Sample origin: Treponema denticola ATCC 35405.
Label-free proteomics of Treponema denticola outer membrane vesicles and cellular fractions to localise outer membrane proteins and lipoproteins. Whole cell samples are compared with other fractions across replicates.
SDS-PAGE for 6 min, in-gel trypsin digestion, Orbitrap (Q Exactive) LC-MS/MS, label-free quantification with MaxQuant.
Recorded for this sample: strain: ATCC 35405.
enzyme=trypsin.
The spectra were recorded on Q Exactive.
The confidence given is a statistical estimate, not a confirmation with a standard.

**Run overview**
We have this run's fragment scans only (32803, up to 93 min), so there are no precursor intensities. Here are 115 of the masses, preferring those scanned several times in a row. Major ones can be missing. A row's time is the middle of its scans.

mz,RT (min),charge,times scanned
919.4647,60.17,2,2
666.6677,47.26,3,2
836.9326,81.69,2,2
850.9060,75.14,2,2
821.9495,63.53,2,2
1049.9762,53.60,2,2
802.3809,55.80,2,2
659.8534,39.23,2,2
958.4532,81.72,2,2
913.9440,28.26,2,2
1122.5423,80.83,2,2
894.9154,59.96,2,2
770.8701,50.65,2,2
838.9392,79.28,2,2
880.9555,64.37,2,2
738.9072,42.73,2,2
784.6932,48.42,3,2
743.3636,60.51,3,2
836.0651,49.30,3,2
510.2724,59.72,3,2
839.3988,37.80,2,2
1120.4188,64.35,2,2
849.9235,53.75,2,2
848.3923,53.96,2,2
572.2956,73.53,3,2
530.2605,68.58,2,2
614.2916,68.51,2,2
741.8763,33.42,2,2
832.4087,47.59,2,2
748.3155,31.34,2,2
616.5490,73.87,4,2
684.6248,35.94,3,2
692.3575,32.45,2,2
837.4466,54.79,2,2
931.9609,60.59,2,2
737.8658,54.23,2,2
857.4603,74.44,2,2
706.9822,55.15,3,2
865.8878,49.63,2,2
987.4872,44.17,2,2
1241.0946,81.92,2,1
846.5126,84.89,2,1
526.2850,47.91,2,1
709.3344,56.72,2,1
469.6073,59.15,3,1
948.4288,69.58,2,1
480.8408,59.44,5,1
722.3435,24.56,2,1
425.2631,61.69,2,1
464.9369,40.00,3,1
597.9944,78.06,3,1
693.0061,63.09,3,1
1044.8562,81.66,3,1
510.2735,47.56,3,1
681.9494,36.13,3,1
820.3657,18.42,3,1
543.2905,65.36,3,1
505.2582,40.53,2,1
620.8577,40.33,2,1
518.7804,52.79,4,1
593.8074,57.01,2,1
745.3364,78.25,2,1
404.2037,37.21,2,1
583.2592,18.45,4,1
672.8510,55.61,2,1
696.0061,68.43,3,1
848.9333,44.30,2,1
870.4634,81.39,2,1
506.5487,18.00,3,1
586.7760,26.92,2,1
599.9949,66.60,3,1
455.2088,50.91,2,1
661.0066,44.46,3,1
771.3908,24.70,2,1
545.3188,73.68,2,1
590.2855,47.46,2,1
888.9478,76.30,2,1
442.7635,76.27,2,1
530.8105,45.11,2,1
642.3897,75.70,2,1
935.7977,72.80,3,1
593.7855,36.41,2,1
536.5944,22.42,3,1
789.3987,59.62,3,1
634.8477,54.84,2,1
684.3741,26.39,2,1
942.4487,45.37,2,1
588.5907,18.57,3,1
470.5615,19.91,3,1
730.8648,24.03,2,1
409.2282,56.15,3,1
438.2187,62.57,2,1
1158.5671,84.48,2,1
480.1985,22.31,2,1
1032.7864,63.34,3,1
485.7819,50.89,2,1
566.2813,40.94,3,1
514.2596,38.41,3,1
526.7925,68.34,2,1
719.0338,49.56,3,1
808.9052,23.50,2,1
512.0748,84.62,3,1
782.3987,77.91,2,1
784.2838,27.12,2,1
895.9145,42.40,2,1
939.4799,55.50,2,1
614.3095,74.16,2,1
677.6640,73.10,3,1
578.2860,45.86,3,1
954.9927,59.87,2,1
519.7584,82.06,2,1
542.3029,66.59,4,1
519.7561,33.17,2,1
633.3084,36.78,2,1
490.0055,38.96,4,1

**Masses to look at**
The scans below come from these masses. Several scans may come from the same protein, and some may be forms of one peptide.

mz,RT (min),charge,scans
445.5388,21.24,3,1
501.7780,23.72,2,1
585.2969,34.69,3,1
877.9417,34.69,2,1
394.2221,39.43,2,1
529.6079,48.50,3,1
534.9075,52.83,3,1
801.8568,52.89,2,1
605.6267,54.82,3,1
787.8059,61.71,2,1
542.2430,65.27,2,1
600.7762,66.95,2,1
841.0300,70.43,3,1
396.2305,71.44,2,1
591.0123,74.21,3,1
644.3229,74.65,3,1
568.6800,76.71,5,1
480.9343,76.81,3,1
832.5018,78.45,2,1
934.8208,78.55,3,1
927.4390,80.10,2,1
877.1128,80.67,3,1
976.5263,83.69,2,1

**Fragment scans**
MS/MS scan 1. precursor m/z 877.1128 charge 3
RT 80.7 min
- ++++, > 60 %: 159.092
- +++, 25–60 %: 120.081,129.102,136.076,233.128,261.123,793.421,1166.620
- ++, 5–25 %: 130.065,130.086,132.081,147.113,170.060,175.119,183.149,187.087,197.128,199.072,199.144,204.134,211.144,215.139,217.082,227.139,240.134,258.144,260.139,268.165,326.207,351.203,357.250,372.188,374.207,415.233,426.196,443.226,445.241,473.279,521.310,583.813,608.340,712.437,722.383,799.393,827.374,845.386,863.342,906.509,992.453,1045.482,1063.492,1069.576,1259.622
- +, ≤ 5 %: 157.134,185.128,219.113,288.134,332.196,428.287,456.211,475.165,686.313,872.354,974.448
Marked peaks:
mz,ion
120.081,imm. F
129.102,y1-18
130.086,y1-17
136.076,imm. Y
147.113,y1
157.134,AL-28 internal
159.092,imm. W
185.128,AL internal
197.128,LT-18 internal
199.072,TD-18 internal
204.134,y2
215.139,LT internal
217.082,TD internal
219.113,FA internal
233.128,PY-28 internal
240.134,b2-18
258.144,b2
260.139,TW-28 internal
261.123,PY internal
288.134,TW internal
332.196,LFA internal
351.203,y3
372.188,NSGL internal
374.207,PYI internal
445.241,y9-17^2
456.211,b4-18
475.165,TDEE internal
521.310,y5
583.813,y11^2
608.340,y6
722.383,y7
793.421,y8
827.374,b7-18
845.386,b7
906.509,y9
974.448,b8-18
992.453,b8
1045.482,b9-18
1063.492,b9
1069.576,y10
1166.620,y11
1259.622,b11-18
Suggested sequence: EKTDEELFALTWPYIANSGLFGK
Estimated confidence: 99%
Protein: Glutamate--tRNA ligase (gltX, Q73R87)

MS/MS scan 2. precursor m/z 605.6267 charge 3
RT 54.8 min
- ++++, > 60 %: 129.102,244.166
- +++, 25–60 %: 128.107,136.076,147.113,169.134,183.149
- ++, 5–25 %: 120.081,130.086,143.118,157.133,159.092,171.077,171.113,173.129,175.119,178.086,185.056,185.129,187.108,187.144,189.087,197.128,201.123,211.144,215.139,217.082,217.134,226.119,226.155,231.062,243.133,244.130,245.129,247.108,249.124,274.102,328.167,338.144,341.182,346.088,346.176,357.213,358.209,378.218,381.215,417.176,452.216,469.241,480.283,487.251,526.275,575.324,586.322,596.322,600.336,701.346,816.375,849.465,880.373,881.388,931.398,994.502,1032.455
Marked peaks: no ion series assigned
Suggested sequence: no peptide assigned

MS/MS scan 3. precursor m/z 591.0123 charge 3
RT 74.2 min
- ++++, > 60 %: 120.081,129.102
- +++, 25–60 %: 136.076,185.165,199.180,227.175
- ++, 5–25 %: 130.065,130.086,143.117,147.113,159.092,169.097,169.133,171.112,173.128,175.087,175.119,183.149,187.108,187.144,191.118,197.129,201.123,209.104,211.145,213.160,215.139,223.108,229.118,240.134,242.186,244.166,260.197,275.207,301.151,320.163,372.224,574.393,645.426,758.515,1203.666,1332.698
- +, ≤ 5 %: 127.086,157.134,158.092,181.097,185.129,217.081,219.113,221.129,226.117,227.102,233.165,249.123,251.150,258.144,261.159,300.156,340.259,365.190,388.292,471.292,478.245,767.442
Marked peaks:
mz,ion
129.102,y1-18
130.086,y1-17
147.113,y1
199.180,a2
227.175,b2
240.134,ASV-18 internal
258.144,ASV internal
275.207,y2
340.259,b3
388.292,y3
574.393,y5
645.426,y6
758.515,y7
1203.666,y11
1332.698,y12
Suggested sequence: ILIVEDDNTIASVLKK
Estimated confidence: 99%
Protein: Response regulator (TDE_0655, Q73PZ0)

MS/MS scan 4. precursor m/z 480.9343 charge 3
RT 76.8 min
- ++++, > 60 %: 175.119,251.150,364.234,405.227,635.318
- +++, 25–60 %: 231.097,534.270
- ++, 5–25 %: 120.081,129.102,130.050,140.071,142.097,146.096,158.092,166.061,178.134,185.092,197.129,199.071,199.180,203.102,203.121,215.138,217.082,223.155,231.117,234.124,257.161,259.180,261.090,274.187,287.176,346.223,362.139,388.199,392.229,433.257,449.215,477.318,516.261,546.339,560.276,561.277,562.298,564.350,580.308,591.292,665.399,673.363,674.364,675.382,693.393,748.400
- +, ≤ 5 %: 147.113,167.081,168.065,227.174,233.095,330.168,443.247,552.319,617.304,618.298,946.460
Marked peaks:
mz,ion
158.092,y1-17
175.119,y1
197.129,IT-18 internal
199.071,SE-18 internal
199.180,LL-28 internal
203.102,TE-28 internal
203.121,MV-28 internal
215.138,IT internal
217.082,SE internal
223.155,a2
227.174,LL internal
231.097,TE internal
231.117,MV internal
233.095,EM-28 internal
251.150,b2
257.161,y2-17
261.090,EM internal
274.187,y2
330.168,LSE internal
346.223,b3-18
362.139,TEM internal
364.234,b3
388.199,y3-17
405.227,y3
443.247,LLSE internal
477.318,b4
516.261,y4-18
534.270,y4
546.339,b5-18
564.350,b5
617.304,y5-18
635.318,y5
665.399,a6
675.382,b6-18
693.393,b6
748.400,y6
946.460,y8-18
Suggested sequence: LHLLSEITEMVR
Estimated confidence: 99%
Protein: Glutamate--tRNA ligase (gltX, Q73R87)

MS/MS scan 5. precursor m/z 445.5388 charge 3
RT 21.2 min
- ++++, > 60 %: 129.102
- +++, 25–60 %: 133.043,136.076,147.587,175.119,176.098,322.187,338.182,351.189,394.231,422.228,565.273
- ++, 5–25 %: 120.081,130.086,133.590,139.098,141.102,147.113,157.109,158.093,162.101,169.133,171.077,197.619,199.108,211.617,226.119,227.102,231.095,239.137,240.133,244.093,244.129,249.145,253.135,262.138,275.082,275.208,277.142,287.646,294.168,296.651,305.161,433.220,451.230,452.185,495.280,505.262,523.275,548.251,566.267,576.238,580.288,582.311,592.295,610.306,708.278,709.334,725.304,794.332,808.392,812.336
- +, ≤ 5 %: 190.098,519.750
Marked peaks:
mz,ion
120.081,imm. F
133.043,imm. C(cam)
147.587,b2^2
157.109,y1-18
158.093,y1-17
175.119,y1
176.098,b3^2
211.617,b4^2
226.119,y3^2
244.093,NE internal
253.135,b5-18^2
262.138,b5^2
275.082,C[+57.0215]N internal
277.142,b2-17
294.168,b2
296.651,b6-18^2
305.161,y2-17
322.187,y2
351.189,b3
394.231,a4
422.228,b4
433.220,y3-18
451.230,y3
495.280,a5
505.262,b5-18
523.275,b5
548.251,y4-17
565.273,y4
582.311,a6
592.295,b6-18
610.306,b6
708.278,y5-17
725.304,y5
794.332,y6-18
812.336,y6
Suggested sequence: RHGATSC[+57.0215]NEFR
Estimated confidence: 99%
Protein: Glutamate--tRNA ligase (gltX, Q73R87)

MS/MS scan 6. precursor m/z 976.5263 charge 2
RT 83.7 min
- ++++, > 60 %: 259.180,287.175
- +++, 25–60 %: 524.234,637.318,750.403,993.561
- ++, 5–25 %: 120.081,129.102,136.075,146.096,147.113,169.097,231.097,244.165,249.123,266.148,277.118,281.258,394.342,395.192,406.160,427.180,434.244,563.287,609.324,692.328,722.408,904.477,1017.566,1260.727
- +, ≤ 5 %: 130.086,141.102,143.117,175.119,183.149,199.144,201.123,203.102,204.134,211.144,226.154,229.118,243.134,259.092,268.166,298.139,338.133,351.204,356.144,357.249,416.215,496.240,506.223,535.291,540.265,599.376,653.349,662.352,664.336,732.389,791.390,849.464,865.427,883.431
Marked peaks:
mz,ion
120.081,imm. F
129.102,y1-18
130.086,y1-17
141.102,PA-28 internal
146.096,a1
147.113,y1
169.097,PA internal
183.149,IP-28 internal
211.144,IP internal
226.154,y2-18
231.097,EE-28 internal
243.134,EI internal
244.165,y2
249.123,FE-28 internal
259.092,EE internal
259.180,a2
266.148,PPA internal
268.166,PAV internal
277.118,FE internal
287.175,b2
298.139,EPA internal
338.133,EEP-18 internal
356.144,EEP internal
357.249,y3
395.192,PPAE internal
406.160,FEE internal
427.180,EEPA internal
434.244,b3
524.234,PPAEE internal
535.291,a4
540.265,PAEEI internal
563.287,b4
599.376,y5
637.318,PPAEEI internal
653.349,PAEEII internal
664.336,a5
692.328,b5
993.561,y9
1260.727,y12
Suggested sequence: [+26.0157]-FLFEEPAVPPAEEIIPK
Estimated confidence: 90%
Protein: Glutamate--tRNA ligase (gltX, Q73R87)

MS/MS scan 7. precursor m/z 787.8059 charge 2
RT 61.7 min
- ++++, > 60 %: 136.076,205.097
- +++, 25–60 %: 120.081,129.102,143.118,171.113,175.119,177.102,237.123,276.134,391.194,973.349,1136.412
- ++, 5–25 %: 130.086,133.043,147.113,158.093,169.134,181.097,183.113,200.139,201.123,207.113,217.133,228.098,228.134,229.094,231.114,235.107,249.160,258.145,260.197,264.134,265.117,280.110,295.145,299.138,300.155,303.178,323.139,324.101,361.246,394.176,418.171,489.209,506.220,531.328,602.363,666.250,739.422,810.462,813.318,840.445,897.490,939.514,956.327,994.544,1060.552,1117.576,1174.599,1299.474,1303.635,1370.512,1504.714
Marked peaks:
mz,ion
120.081,imm. F
133.043,imm. C(cam)
136.076,imm. Y
158.093,y1-17
175.119,y1
177.102,a2
205.097,b2
207.113,AY-28 internal
235.107,AY internal
276.134,b3
324.101,YC[+57.0215] internal
391.194,y3
506.220,y4
666.250,y5
813.318,y6
956.327,y7-17
973.349,y7
1136.412,y8
1299.474,y9
1370.512,y10
Suggested sequence: GFAYYC[+57.0215]FC[+57.0215]DSER
Estimated confidence: 99%
Protein: Glutamate--tRNA ligase (gltX, Q73R87)

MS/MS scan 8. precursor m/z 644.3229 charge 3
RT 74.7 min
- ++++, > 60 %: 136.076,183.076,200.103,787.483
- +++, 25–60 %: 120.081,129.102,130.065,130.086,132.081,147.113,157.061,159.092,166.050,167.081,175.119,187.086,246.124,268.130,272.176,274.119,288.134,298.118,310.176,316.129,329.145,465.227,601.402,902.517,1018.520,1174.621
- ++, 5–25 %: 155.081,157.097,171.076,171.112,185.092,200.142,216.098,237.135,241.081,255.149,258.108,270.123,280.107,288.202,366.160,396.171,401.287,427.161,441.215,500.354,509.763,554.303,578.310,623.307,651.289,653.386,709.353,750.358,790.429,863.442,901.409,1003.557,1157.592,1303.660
Marked peaks:
mz,ion
129.102,y1-18
130.086,y1-17
136.076,imm. Y
147.113,y1
159.092,imm. W
183.076,b2-17
200.103,b2
310.176,y2
329.145,b3
366.160,PMH internal
441.215,y3
465.227,PMHV internal
509.763,y8^2
554.303,y4
578.310,PMHVI internal
651.289,PSTPMH internal
709.353,PMHVIM internal
790.429,y6
1018.520,y8
1303.660,y11
Suggested sequence: AQEWLPSTPMHVIMYK
Estimated confidence: 99%
Protein: Glutamate--tRNA ligase (gltX, Q73R87)

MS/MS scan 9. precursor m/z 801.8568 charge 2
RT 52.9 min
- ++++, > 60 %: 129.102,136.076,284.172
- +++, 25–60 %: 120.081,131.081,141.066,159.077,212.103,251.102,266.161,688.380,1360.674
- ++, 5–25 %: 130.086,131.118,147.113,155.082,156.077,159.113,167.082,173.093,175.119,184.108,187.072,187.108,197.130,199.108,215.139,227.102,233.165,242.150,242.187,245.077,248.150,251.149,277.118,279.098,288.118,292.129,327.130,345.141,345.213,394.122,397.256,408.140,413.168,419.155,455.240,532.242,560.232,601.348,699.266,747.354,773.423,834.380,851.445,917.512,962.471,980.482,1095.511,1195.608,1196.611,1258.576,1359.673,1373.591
Marked peaks:
mz,ion
120.081,imm. F
129.102,y1-18
130.086,y1-17
131.081,a2
136.076,imm. Y
141.066,b2-18
147.113,y1
155.082,TA-18 internal
159.077,b2
173.093,TA internal
187.072,AD internal
212.103,b3-18
245.077,DE internal
251.102,YS internal
251.149,IH internal
266.161,y2-18
279.098,DY internal
284.172,y2
288.118,TAD internal
292.129,SGF internal
327.130,b4-18
345.141,b4
394.122,DYD internal
397.256,y3
408.140,YDE internal
455.240,GFIH internal
601.348,y5
688.380,y6
851.445,y7
962.471,y8-18
980.482,y8
1095.511,y9
1258.576,y10
1373.591,y11
Suggested sequence: GTADYDEYSGFIHK
Estimated confidence: 99%
Protein: Uncharacterized protein (TDE_0551, Q73Q92)

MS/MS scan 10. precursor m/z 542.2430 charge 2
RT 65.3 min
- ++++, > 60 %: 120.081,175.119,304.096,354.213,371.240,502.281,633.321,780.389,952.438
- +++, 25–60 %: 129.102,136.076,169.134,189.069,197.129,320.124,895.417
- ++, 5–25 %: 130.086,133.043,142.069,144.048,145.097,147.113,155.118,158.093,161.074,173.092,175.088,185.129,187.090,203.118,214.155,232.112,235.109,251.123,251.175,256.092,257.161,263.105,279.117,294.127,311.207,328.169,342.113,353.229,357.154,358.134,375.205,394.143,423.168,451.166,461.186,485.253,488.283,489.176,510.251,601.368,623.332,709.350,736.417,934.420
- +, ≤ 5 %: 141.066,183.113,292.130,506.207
Marked peaks:
mz,ion
120.081,imm. F
158.093,y1-17
161.074,a2
169.134,PV-28 internal
175.119,y1
189.069,b2
197.129,PV internal
251.123,FM-28 internal
257.161,y2-17
279.117,FM internal
304.096,b3
320.124,GDF internal
328.169,MPV internal
353.229,y3-18
354.213,y3-17
371.240,y3
394.143,DFM internal
423.168,a4
451.166,b4
485.253,y4-17
502.281,y4
633.321,y5
780.389,y6
895.417,y7
934.420,y8-18
952.438,y8
Suggested sequence: MGDFMMPVR
Estimated confidence: 99%
Protein: Glutamate--tRNA ligase (gltX, Q73R87)

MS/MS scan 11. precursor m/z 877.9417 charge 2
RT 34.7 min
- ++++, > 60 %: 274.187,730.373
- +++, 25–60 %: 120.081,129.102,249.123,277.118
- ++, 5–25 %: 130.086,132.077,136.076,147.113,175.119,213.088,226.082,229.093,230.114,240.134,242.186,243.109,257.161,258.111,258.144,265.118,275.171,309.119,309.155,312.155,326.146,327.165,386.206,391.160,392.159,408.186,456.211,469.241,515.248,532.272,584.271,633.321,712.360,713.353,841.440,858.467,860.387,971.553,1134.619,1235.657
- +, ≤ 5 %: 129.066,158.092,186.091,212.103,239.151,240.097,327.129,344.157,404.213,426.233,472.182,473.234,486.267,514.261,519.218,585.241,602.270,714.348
Marked peaks:
mz,ion
120.081,imm. F
129.102,y1-18
130.086,y1-17
136.076,imm. Y
147.113,y1
212.103,QT-18 internal
230.114,QT internal
240.097,QE-18 internal
242.186,LK internal
243.109,NQ internal
249.123,a2
257.161,y2-18
258.111,QE internal
258.144,y2-17
265.118,TY internal
275.171,y2
277.118,b2
309.155,PTQ-18 internal
326.146,NQT-18 internal
327.165,PTQ internal
344.157,NQT internal
386.206,y3-18
391.160,b3
404.213,y3
456.211,PTQE internal
514.261,y4-18
515.248,y4-17
519.218,b4
532.272,y4
584.271,PTQEQ internal
633.321,y5
712.360,y6-18
730.373,y6
841.440,y7-17
858.467,y7
971.553,y8
1134.619,y9
1235.657,y10
Suggested sequence: FENQTYLKPTQEQK as its M+1 isotope
Estimated confidence: 99%
Protein: Glutamate--tRNA ligase (gltX, Q73R87)

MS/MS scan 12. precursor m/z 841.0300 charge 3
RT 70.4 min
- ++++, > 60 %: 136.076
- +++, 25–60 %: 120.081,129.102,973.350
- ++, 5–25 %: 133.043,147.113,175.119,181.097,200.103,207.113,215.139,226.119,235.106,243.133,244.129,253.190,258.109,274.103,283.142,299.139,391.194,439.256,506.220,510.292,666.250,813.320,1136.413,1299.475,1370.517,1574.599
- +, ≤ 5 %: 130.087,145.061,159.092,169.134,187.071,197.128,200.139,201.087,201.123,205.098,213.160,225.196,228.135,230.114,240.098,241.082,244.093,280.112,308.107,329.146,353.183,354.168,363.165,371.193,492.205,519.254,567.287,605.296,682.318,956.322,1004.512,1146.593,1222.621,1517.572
Relative to scan 7, the neutral mass is about 946.47 Da heavier. The peaks in common include that scan's y3, y4, y5, y6, y7, y8, y9 and y10. Moved by the same mass: that scan's b3 to 1222.621 (b11 here).
Marked peaks:
mz,ion
120.081,imm. F
133.043,imm. C(cam)
136.076,imm. Y
175.119,y1
200.103,AQ internal
205.098,GF internal
207.113,a2
213.160,LV internal
215.139,EL-28 internal
230.114,QE-28 internal
235.106,b2
240.098,QE-18 internal
243.133,EL internal
244.129,DK internal
258.109,QE internal
280.112,C[+57.0215]F-28 internal
308.107,C[+57.0215]F internal
329.146,AQE internal
353.183,QEL-18 internal
363.165,b3
371.193,QEL internal
391.194,y3
492.205,b4
506.220,y4
567.287,b10-18^2
605.296,b5
666.250,y5
813.320,y6
956.322,y7-17
973.350,y7
1004.512,b9
1136.413,y8
1222.621,b11
1299.475,y9
1370.517,y10
1517.572,y11
1574.599,y12
Suggested sequence: YAQELVDKGFAYYC[+57.0215]FC[+57.0215]DSER
Estimated confidence: 99%
Protein: Glutamate--tRNA ligase (gltX, Q73R87)

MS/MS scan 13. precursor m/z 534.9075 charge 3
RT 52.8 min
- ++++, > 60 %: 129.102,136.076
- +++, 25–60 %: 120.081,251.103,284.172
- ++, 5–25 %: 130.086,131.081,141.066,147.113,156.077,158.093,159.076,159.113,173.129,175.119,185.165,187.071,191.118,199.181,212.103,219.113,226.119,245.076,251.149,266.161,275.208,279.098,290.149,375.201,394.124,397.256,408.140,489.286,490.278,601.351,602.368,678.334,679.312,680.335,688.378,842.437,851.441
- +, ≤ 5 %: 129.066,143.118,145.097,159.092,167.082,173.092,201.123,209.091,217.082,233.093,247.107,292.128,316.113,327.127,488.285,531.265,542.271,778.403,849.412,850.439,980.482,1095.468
The same neutral mass as scan 9, in a different charge state and at about the same time. Shared peaks include that scan's b2, y1, y2, y3, y5, y6, y7 and y8.
Marked peaks:
mz,ion
120.081,imm. F
129.102,y1-18
130.086,y1-17
131.081,a2
136.076,imm. Y
141.066,b2-18
145.097,TA-28 internal
147.113,y1
159.076,b2
173.092,TA internal
187.071,AD internal
212.103,b3-18
217.082,DE-28 internal
233.093,YS-18 internal
245.076,DE internal
251.103,YS internal
251.149,IH internal
266.161,y2-18
279.098,DY internal
284.172,y2
292.128,SGF internal
327.127,b4-18
394.124,DYD internal
397.256,y3
408.140,YDE internal
601.351,y5
688.378,y6
851.441,y7
980.482,y8
Suggested sequence: GTADYDEYSGFIHK
Estimated confidence: 99%
Protein: Uncharacterized protein (TDE_0551, Q73Q92)

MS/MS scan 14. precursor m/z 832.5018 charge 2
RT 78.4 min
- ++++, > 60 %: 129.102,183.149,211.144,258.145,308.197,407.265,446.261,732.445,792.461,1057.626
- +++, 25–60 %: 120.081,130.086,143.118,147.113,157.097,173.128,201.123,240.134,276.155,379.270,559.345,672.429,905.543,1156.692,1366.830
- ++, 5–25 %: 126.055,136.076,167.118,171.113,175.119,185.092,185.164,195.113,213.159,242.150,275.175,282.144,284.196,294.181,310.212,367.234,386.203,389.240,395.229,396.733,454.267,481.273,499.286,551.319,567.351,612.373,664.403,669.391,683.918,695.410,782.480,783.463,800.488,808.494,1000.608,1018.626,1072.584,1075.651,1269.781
Marked peaks:
mz,ion
129.102,y1-18
130.086,y1-17
143.118,LG-28 internal
147.113,y1
157.097,VG internal
167.118,PP-28 internal
171.113,LG internal
173.128,a2
183.149,PL-28 internal
185.092,SP internal
185.164,LV-28 internal
195.113,PP internal
201.123,b2
211.144,PL internal
213.159,LV internal
242.150,IQ internal
258.145,y2-18
276.155,y2
282.144,SPP internal
284.196,ILG internal
308.197,PPL internal
310.212,PLV internal
367.234,a4
386.203,GSIQ internal
389.240,y3
395.229,b4
407.265,PPLV internal
446.261,y4
454.267,PLVGS internal
551.319,PPLVGS internal
559.345,y5
567.351,PLVGSI internal
664.403,b7
672.429,y6
683.918,y13^2
732.445,y14^2
782.480,y7-18
783.463,y7-17
800.488,y7
1000.608,y9
1057.626,y10
1156.692,y11
1269.781,y12
1366.830,y13
Suggested sequence: ISPPLVGSIQILGIEK
Estimated confidence: 99%
Protein: Glutamate--tRNA ligase (gltX, Q73R87)

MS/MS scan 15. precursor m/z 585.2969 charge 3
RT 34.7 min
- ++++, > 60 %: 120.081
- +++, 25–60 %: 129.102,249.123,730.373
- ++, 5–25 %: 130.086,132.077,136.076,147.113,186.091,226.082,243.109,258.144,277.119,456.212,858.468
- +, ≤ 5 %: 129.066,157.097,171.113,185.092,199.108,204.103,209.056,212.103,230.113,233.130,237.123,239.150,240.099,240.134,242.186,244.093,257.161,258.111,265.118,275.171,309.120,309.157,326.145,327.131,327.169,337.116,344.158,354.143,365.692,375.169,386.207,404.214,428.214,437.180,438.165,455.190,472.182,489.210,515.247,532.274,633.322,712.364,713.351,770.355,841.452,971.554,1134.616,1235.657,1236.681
Marked peaks:
mz,ion
120.081,imm. F
129.102,y1-18
130.086,y1-17
136.076,imm. Y
147.113,y1
171.113,PT-28 internal
199.108,PT internal
212.103,QT-18 internal
226.082,EN-18 internal
230.113,QT internal
237.123,TY-28 internal
240.099,QE-18 internal
242.186,LK internal
243.109,NQ internal
244.093,EN internal
249.123,a2
257.161,y2-18
258.111,QE internal
258.144,y2-17
265.118,TY internal
275.171,y2
277.119,b2
309.157,PTQ-18 internal
326.145,NQT-18 internal
327.169,PTQ internal
344.158,NQT internal
365.692,y6^2
386.207,y3-18
404.214,y3
456.212,PTQE internal
515.247,y4-17
532.274,y4
633.322,y5
712.364,y6-18
713.351,y6-17
730.373,y6
858.468,y7
971.554,y8
1134.616,y9
1235.657,y10
Suggested sequence: FENQTYLKPTQEQK
Estimated confidence: 99%
Protein: Glutamate--tRNA ligase (gltX, Q73R87)

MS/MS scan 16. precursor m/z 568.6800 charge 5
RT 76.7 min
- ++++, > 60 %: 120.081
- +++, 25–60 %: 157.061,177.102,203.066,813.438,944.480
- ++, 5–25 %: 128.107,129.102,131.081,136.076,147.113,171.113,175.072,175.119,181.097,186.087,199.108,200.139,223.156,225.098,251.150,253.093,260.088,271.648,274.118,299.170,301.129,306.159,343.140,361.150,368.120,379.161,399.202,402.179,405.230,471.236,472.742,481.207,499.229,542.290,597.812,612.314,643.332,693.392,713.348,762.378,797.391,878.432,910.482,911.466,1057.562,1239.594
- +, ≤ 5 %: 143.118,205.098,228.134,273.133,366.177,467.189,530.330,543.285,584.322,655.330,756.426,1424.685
Marked peaks:
mz,ion
120.081,imm. F
136.076,imm. Y
143.118,GI-28 internal
171.113,GI internal
175.072,a2
175.119,y1
177.102,GF-28 internal
181.097,PT-18 internal
186.087,AN internal
199.108,PT internal
200.139,NI-28 internal
203.066,b2
205.098,GF internal
223.156,HL-28 internal
225.098,DH-28 internal
228.134,NI internal
251.150,HL internal
253.093,DH internal
260.088,b3
271.648,y4^2
273.133,YH-28 internal
299.170,LAN internal
301.129,YH internal
306.159,y2
366.177,DHL internal
368.120,DDH internal
402.179,TYH internal
405.230,y3
467.189,VDDH internal
472.742,y8^2
481.207,DDHL internal
499.229,PTYH internal
542.290,y4
597.812,y10^2
612.314,PTYHL internal
643.332,y5
655.330,y11^2
756.426,y6
762.378,y13^2
813.438,y7
911.466,y16^2
944.480,y8
1057.562,y9
1424.685,y12
Suggested sequence: SDGFPTYHLANIVDDHLMGITHVMR
Estimated confidence: 99%
Protein: Glutamate--tRNA ligase (gltX, Q73R87)

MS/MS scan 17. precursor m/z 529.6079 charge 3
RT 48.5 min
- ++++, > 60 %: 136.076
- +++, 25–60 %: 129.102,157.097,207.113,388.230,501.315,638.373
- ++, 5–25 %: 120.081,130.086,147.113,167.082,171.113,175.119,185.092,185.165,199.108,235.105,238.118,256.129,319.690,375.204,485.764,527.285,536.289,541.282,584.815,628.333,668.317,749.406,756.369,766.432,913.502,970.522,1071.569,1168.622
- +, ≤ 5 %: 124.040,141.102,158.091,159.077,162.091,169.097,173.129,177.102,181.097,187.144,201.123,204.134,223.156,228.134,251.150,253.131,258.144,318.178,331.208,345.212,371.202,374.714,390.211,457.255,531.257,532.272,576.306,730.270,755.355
Marked peaks:
mz,ion
120.081,imm. F
129.102,GV-28 internal
136.076,imm. Y
141.102,AP-28 internal
157.097,GV internal
158.091,y1-17
159.077,TG internal
167.082,PS-18 internal
169.097,AP internal
171.113,IG internal
175.119,y1
181.097,PT-18 internal
185.092,PS internal
199.108,PT internal
207.113,a2
223.156,HI-28 internal
228.134,IGG internal
235.105,b2
238.118,APS-18 internal
251.150,HI internal
256.129,APS internal
319.690,y6^2
331.208,y3
371.202,y4-17
375.204,y7-17^2
388.230,y4
457.255,y8^2
485.764,y9^2
501.315,y5
527.285,y10-18^2
531.257,PTGFQ internal
536.289,y10^2
576.306,y11-17^2
584.815,y11^2
628.333,y12^2
638.373,y6
668.317,PTGFQH internal
749.406,y7-17
766.432,y7
913.502,y8
970.522,y9
1071.569,y10
1168.622,y11
Suggested sequence: YAPSPTGFQHIGGVR
Estimated confidence: 99%
Protein: Glutamate--tRNA ligase (gltX, Q73R87)

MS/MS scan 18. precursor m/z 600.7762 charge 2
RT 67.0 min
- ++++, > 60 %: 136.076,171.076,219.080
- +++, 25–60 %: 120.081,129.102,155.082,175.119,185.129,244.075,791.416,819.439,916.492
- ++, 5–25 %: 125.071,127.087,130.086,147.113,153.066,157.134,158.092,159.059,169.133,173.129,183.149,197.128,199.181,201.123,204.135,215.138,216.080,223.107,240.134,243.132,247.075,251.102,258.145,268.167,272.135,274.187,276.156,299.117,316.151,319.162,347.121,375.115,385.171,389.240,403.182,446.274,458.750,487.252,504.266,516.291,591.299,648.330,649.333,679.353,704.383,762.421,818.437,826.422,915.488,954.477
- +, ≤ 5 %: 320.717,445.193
Marked peaks:
mz,ion
129.102,y1-18
130.086,y1-17
136.076,imm. Y
147.113,y1
219.080,a2
247.075,b2
258.145,y2-18
276.156,y2
316.151,LSD internal
389.240,y3
403.182,SLSD internal
445.193,SDLE internal
504.266,y4
591.299,y5
704.383,y6
791.416,y7
954.477,y8
Suggested sequence: DMYSLSDLEK
Estimated confidence: 99%
Protein: Glutamate--tRNA ligase (gltX, Q73R87)
Further peaks fit a co-eluting peptide: LAVPGISDSLAR [z=2] - y1 175.119, b2 185.129, y4 446.274, y6 648.330, y8 818.437, y9 915.488

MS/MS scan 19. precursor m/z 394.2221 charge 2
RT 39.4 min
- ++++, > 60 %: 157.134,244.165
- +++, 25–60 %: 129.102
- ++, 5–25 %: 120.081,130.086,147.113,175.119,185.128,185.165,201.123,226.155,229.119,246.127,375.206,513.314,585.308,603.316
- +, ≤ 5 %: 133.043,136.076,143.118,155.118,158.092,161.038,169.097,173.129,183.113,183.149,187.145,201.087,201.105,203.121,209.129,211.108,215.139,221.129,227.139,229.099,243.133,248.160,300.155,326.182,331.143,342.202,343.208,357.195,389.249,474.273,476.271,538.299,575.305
Marked peaks:
mz,ion
129.102,y1-18
130.086,y1-17
147.113,y1
157.134,a2
185.128,b2
201.105,MP-28 internal
201.123,EV-28 internal
211.108,EV-18 internal
215.139,IE-28 internal
226.155,y2-18
227.139,y2-17
229.099,MP internal
229.119,EV internal
243.133,IE internal
244.165,y2
342.202,IEV internal
357.195,y3-18
375.206,y3
474.273,y4
585.308,y5-18
603.316,y5
Suggested sequence: AIEVMPK
Estimated confidence: 99%
Protein: Glutamate--tRNA ligase (gltX, Q73R87)

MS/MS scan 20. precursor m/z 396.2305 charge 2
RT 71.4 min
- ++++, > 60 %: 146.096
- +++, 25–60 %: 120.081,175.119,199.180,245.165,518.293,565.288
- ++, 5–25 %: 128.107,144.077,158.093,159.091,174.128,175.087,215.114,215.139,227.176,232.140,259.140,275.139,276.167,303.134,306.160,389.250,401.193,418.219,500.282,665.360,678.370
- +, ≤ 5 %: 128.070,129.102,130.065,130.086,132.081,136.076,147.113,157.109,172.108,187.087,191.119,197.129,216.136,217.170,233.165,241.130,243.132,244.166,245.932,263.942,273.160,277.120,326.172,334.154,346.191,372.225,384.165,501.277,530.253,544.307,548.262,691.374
Marked peaks: no ion series assigned
Suggested sequence: no confident match

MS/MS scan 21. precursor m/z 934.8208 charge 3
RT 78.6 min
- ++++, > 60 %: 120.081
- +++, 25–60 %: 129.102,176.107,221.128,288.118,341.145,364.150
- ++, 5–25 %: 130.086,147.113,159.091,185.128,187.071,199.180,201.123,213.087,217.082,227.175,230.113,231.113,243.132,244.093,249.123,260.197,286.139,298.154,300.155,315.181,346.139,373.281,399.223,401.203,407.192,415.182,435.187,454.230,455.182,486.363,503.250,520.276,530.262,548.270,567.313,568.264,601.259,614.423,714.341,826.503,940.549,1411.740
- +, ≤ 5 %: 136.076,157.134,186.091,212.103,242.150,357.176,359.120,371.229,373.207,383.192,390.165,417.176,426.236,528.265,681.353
Marked peaks:
mz,ion
120.081,imm. F
129.102,y1-18
130.086,y1-17
147.113,y1
157.134,AL-28 internal
159.091,imm. W
185.128,AL internal
187.071,DA internal
199.180,LL-28 internal
212.103,NP internal
213.087,PD internal
217.082,TD internal
221.128,a2
227.175,LL internal
231.113,b2-18
242.150,QI internal
243.132,IE internal
244.093,NE internal
249.123,b2
260.197,y2
286.139,LGD internal
288.118,TDA internal
300.155,DAL internal
315.181,WK internal
341.145,PDQ internal
346.139,b3-18
357.176,DQI internal
359.120,NED internal
364.150,b3
373.281,y3
399.223,LLGD internal
401.203,TDAL internal
407.192,a4
415.182,GDIE internal
417.176,b4-18
435.187,b4
454.230,PDQI internal
486.363,y4
520.276,a5
530.262,b5-18
548.270,b5
567.313,PDQIL internal
614.423,y5
826.503,y7
940.549,y8
1411.740,y12
Suggested sequence: FTDALLGDIEWKNEDINPDQILLK as its M+2 isotope
Estimated confidence: 99%
Protein: Glutamate--tRNA ligase (gltX, Q73R87)

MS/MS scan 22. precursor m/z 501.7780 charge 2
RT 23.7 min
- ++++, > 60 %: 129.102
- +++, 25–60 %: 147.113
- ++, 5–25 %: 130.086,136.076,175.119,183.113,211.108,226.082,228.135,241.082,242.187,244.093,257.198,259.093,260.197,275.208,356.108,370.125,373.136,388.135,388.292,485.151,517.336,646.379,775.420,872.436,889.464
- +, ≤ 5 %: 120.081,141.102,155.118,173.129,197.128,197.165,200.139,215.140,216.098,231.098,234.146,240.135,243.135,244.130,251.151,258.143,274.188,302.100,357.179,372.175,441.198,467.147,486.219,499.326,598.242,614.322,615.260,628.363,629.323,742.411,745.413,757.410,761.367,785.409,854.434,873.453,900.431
Marked peaks:
mz,ion
129.102,y1-18
130.086,y1-17
147.113,y1
200.139,a2
211.108,b2-17
228.135,b2
257.198,y2-18
275.208,y2
357.179,b3
370.125,EEE-18 internal
372.175,EEL internal
373.136,NEE internal
388.135,EEE internal
388.292,y3
486.219,b4
499.326,y4-18
517.336,y4
598.242,b5-17
615.260,b5
628.363,y5-18
646.379,y5
757.410,y6-18
775.420,y6
872.436,y7-17
889.464,y7
Suggested sequence: INEEELKK
Estimated confidence: 99%
Protein: Glutamate--tRNA ligase (gltX, Q73R87)

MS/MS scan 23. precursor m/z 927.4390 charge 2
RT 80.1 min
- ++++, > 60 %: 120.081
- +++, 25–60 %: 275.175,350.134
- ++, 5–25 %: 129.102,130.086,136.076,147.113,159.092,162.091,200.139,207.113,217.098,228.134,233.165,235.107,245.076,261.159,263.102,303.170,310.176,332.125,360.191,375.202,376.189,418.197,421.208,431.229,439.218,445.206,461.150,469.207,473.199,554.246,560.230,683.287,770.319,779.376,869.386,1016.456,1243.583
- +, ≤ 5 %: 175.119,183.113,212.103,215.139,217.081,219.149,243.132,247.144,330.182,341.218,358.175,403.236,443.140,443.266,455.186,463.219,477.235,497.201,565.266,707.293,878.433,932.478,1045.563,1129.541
Marked peaks:
mz,ion
120.081,imm. F
129.102,y1-18
130.086,y1-17
136.076,imm. Y
147.113,y1
200.139,LN-28 internal
207.113,a2
217.081,SE internal
217.098,b2-18
219.149,FV-28 internal
228.134,LN internal
233.165,FL-28 internal
235.107,b2
245.076,ED internal
247.144,FV internal
261.159,FL internal
263.102,DF internal
310.176,y2
332.125,b3-18
341.218,LNL internal
350.134,b3
375.202,FLN internal
376.189,DFL internal
421.208,y3-18
439.218,y3
461.150,SEDE internal
463.219,SDFL internal
469.207,a4
497.201,b4
554.246,y4
683.287,y5
770.319,y6
869.386,y7
1016.456,y8
1129.541,y9
1243.583,y10
Suggested sequence: FSDFLNLFVSEDEYK as its M+1 isotope
Estimated confidence: 99%
Protein: Uncharacterized protein (TDE_0551, Q73Q92)

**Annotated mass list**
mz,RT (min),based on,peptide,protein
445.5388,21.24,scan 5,RHGATSC[+57.0215]NEFR,gltX
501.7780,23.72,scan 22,INEEELKK,gltX
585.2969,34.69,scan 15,FENQTYLKPTQEQK,gltX
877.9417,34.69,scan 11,FENQTYLKPTQEQK as its M+1 isotope,gltX
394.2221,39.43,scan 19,AIEVMPK,gltX
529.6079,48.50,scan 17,YAPSPTGFQHIGGVR,gltX
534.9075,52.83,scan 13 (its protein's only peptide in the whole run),GTADYDEYSGFIHK,Uncharacterized protein (Q73Q92) (rests on one peptide)
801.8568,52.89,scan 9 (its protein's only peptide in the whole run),GTADYDEYSGFIHK,Uncharacterized protein (Q73Q92) (rests on one peptide)
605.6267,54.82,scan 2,unlabelled,-
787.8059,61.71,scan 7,GFAYYC[+57.0215]FC[+57.0215]DSER,gltX
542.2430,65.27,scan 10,MGDFMMPVR,gltX
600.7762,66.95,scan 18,DMYSLSDLEK,gltX
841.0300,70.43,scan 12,YAQELVDKGFAYYC[+57.0215]FC[+57.0215]DSER,gltX
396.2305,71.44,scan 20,unlabelled,-
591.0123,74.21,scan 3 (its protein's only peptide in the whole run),ILIVEDDNTIASVLKK,Response regulator (Q73PZ0) (rests on one peptide)
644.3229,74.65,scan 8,AQEWLPSTPMHVIMYK,gltX
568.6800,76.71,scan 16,SDGFPTYHLANIVDDHLMGITHVMR,gltX
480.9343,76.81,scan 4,LHLLSEITEMVR,gltX
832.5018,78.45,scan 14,ISPPLVGSIQILGIEK,gltX
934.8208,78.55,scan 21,FTDALLGDIEWKNEDINPDQILLK as its M+2 isotope,gltX
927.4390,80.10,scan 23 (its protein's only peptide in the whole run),FSDFLNLFVSEDEYK as its M+1 isotope,Uncharacterized protein (Q73Q92) (rests on one peptide)
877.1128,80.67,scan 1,EKTDEELFALTWPYIANSGLFGK,gltX
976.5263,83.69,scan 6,[+26.0157]-FLFEEPAVPPAEEIIPK,gltX

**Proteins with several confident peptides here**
- Scans 1, 4, 5, 6, 7, 8, 10, 11, 12, 14, 15, 16, 17, 18, 19, 21 and 22: 16 peptides of Glutamate--tRNA ligase (gltX, Q73R87). These scans cover residues 7-21, 93-112, 165-229, 255-265, 290-299, 328-358, 363-376, 390-418, 432-438, 462-470 and 478-493 of its 506 residues.
- Scans 9, 13 and 23: 2 peptides of Uncharacterized protein (TDE_0551, Q73Q92). These scans cover residues 82-95 and 154-168 of its 176 residues.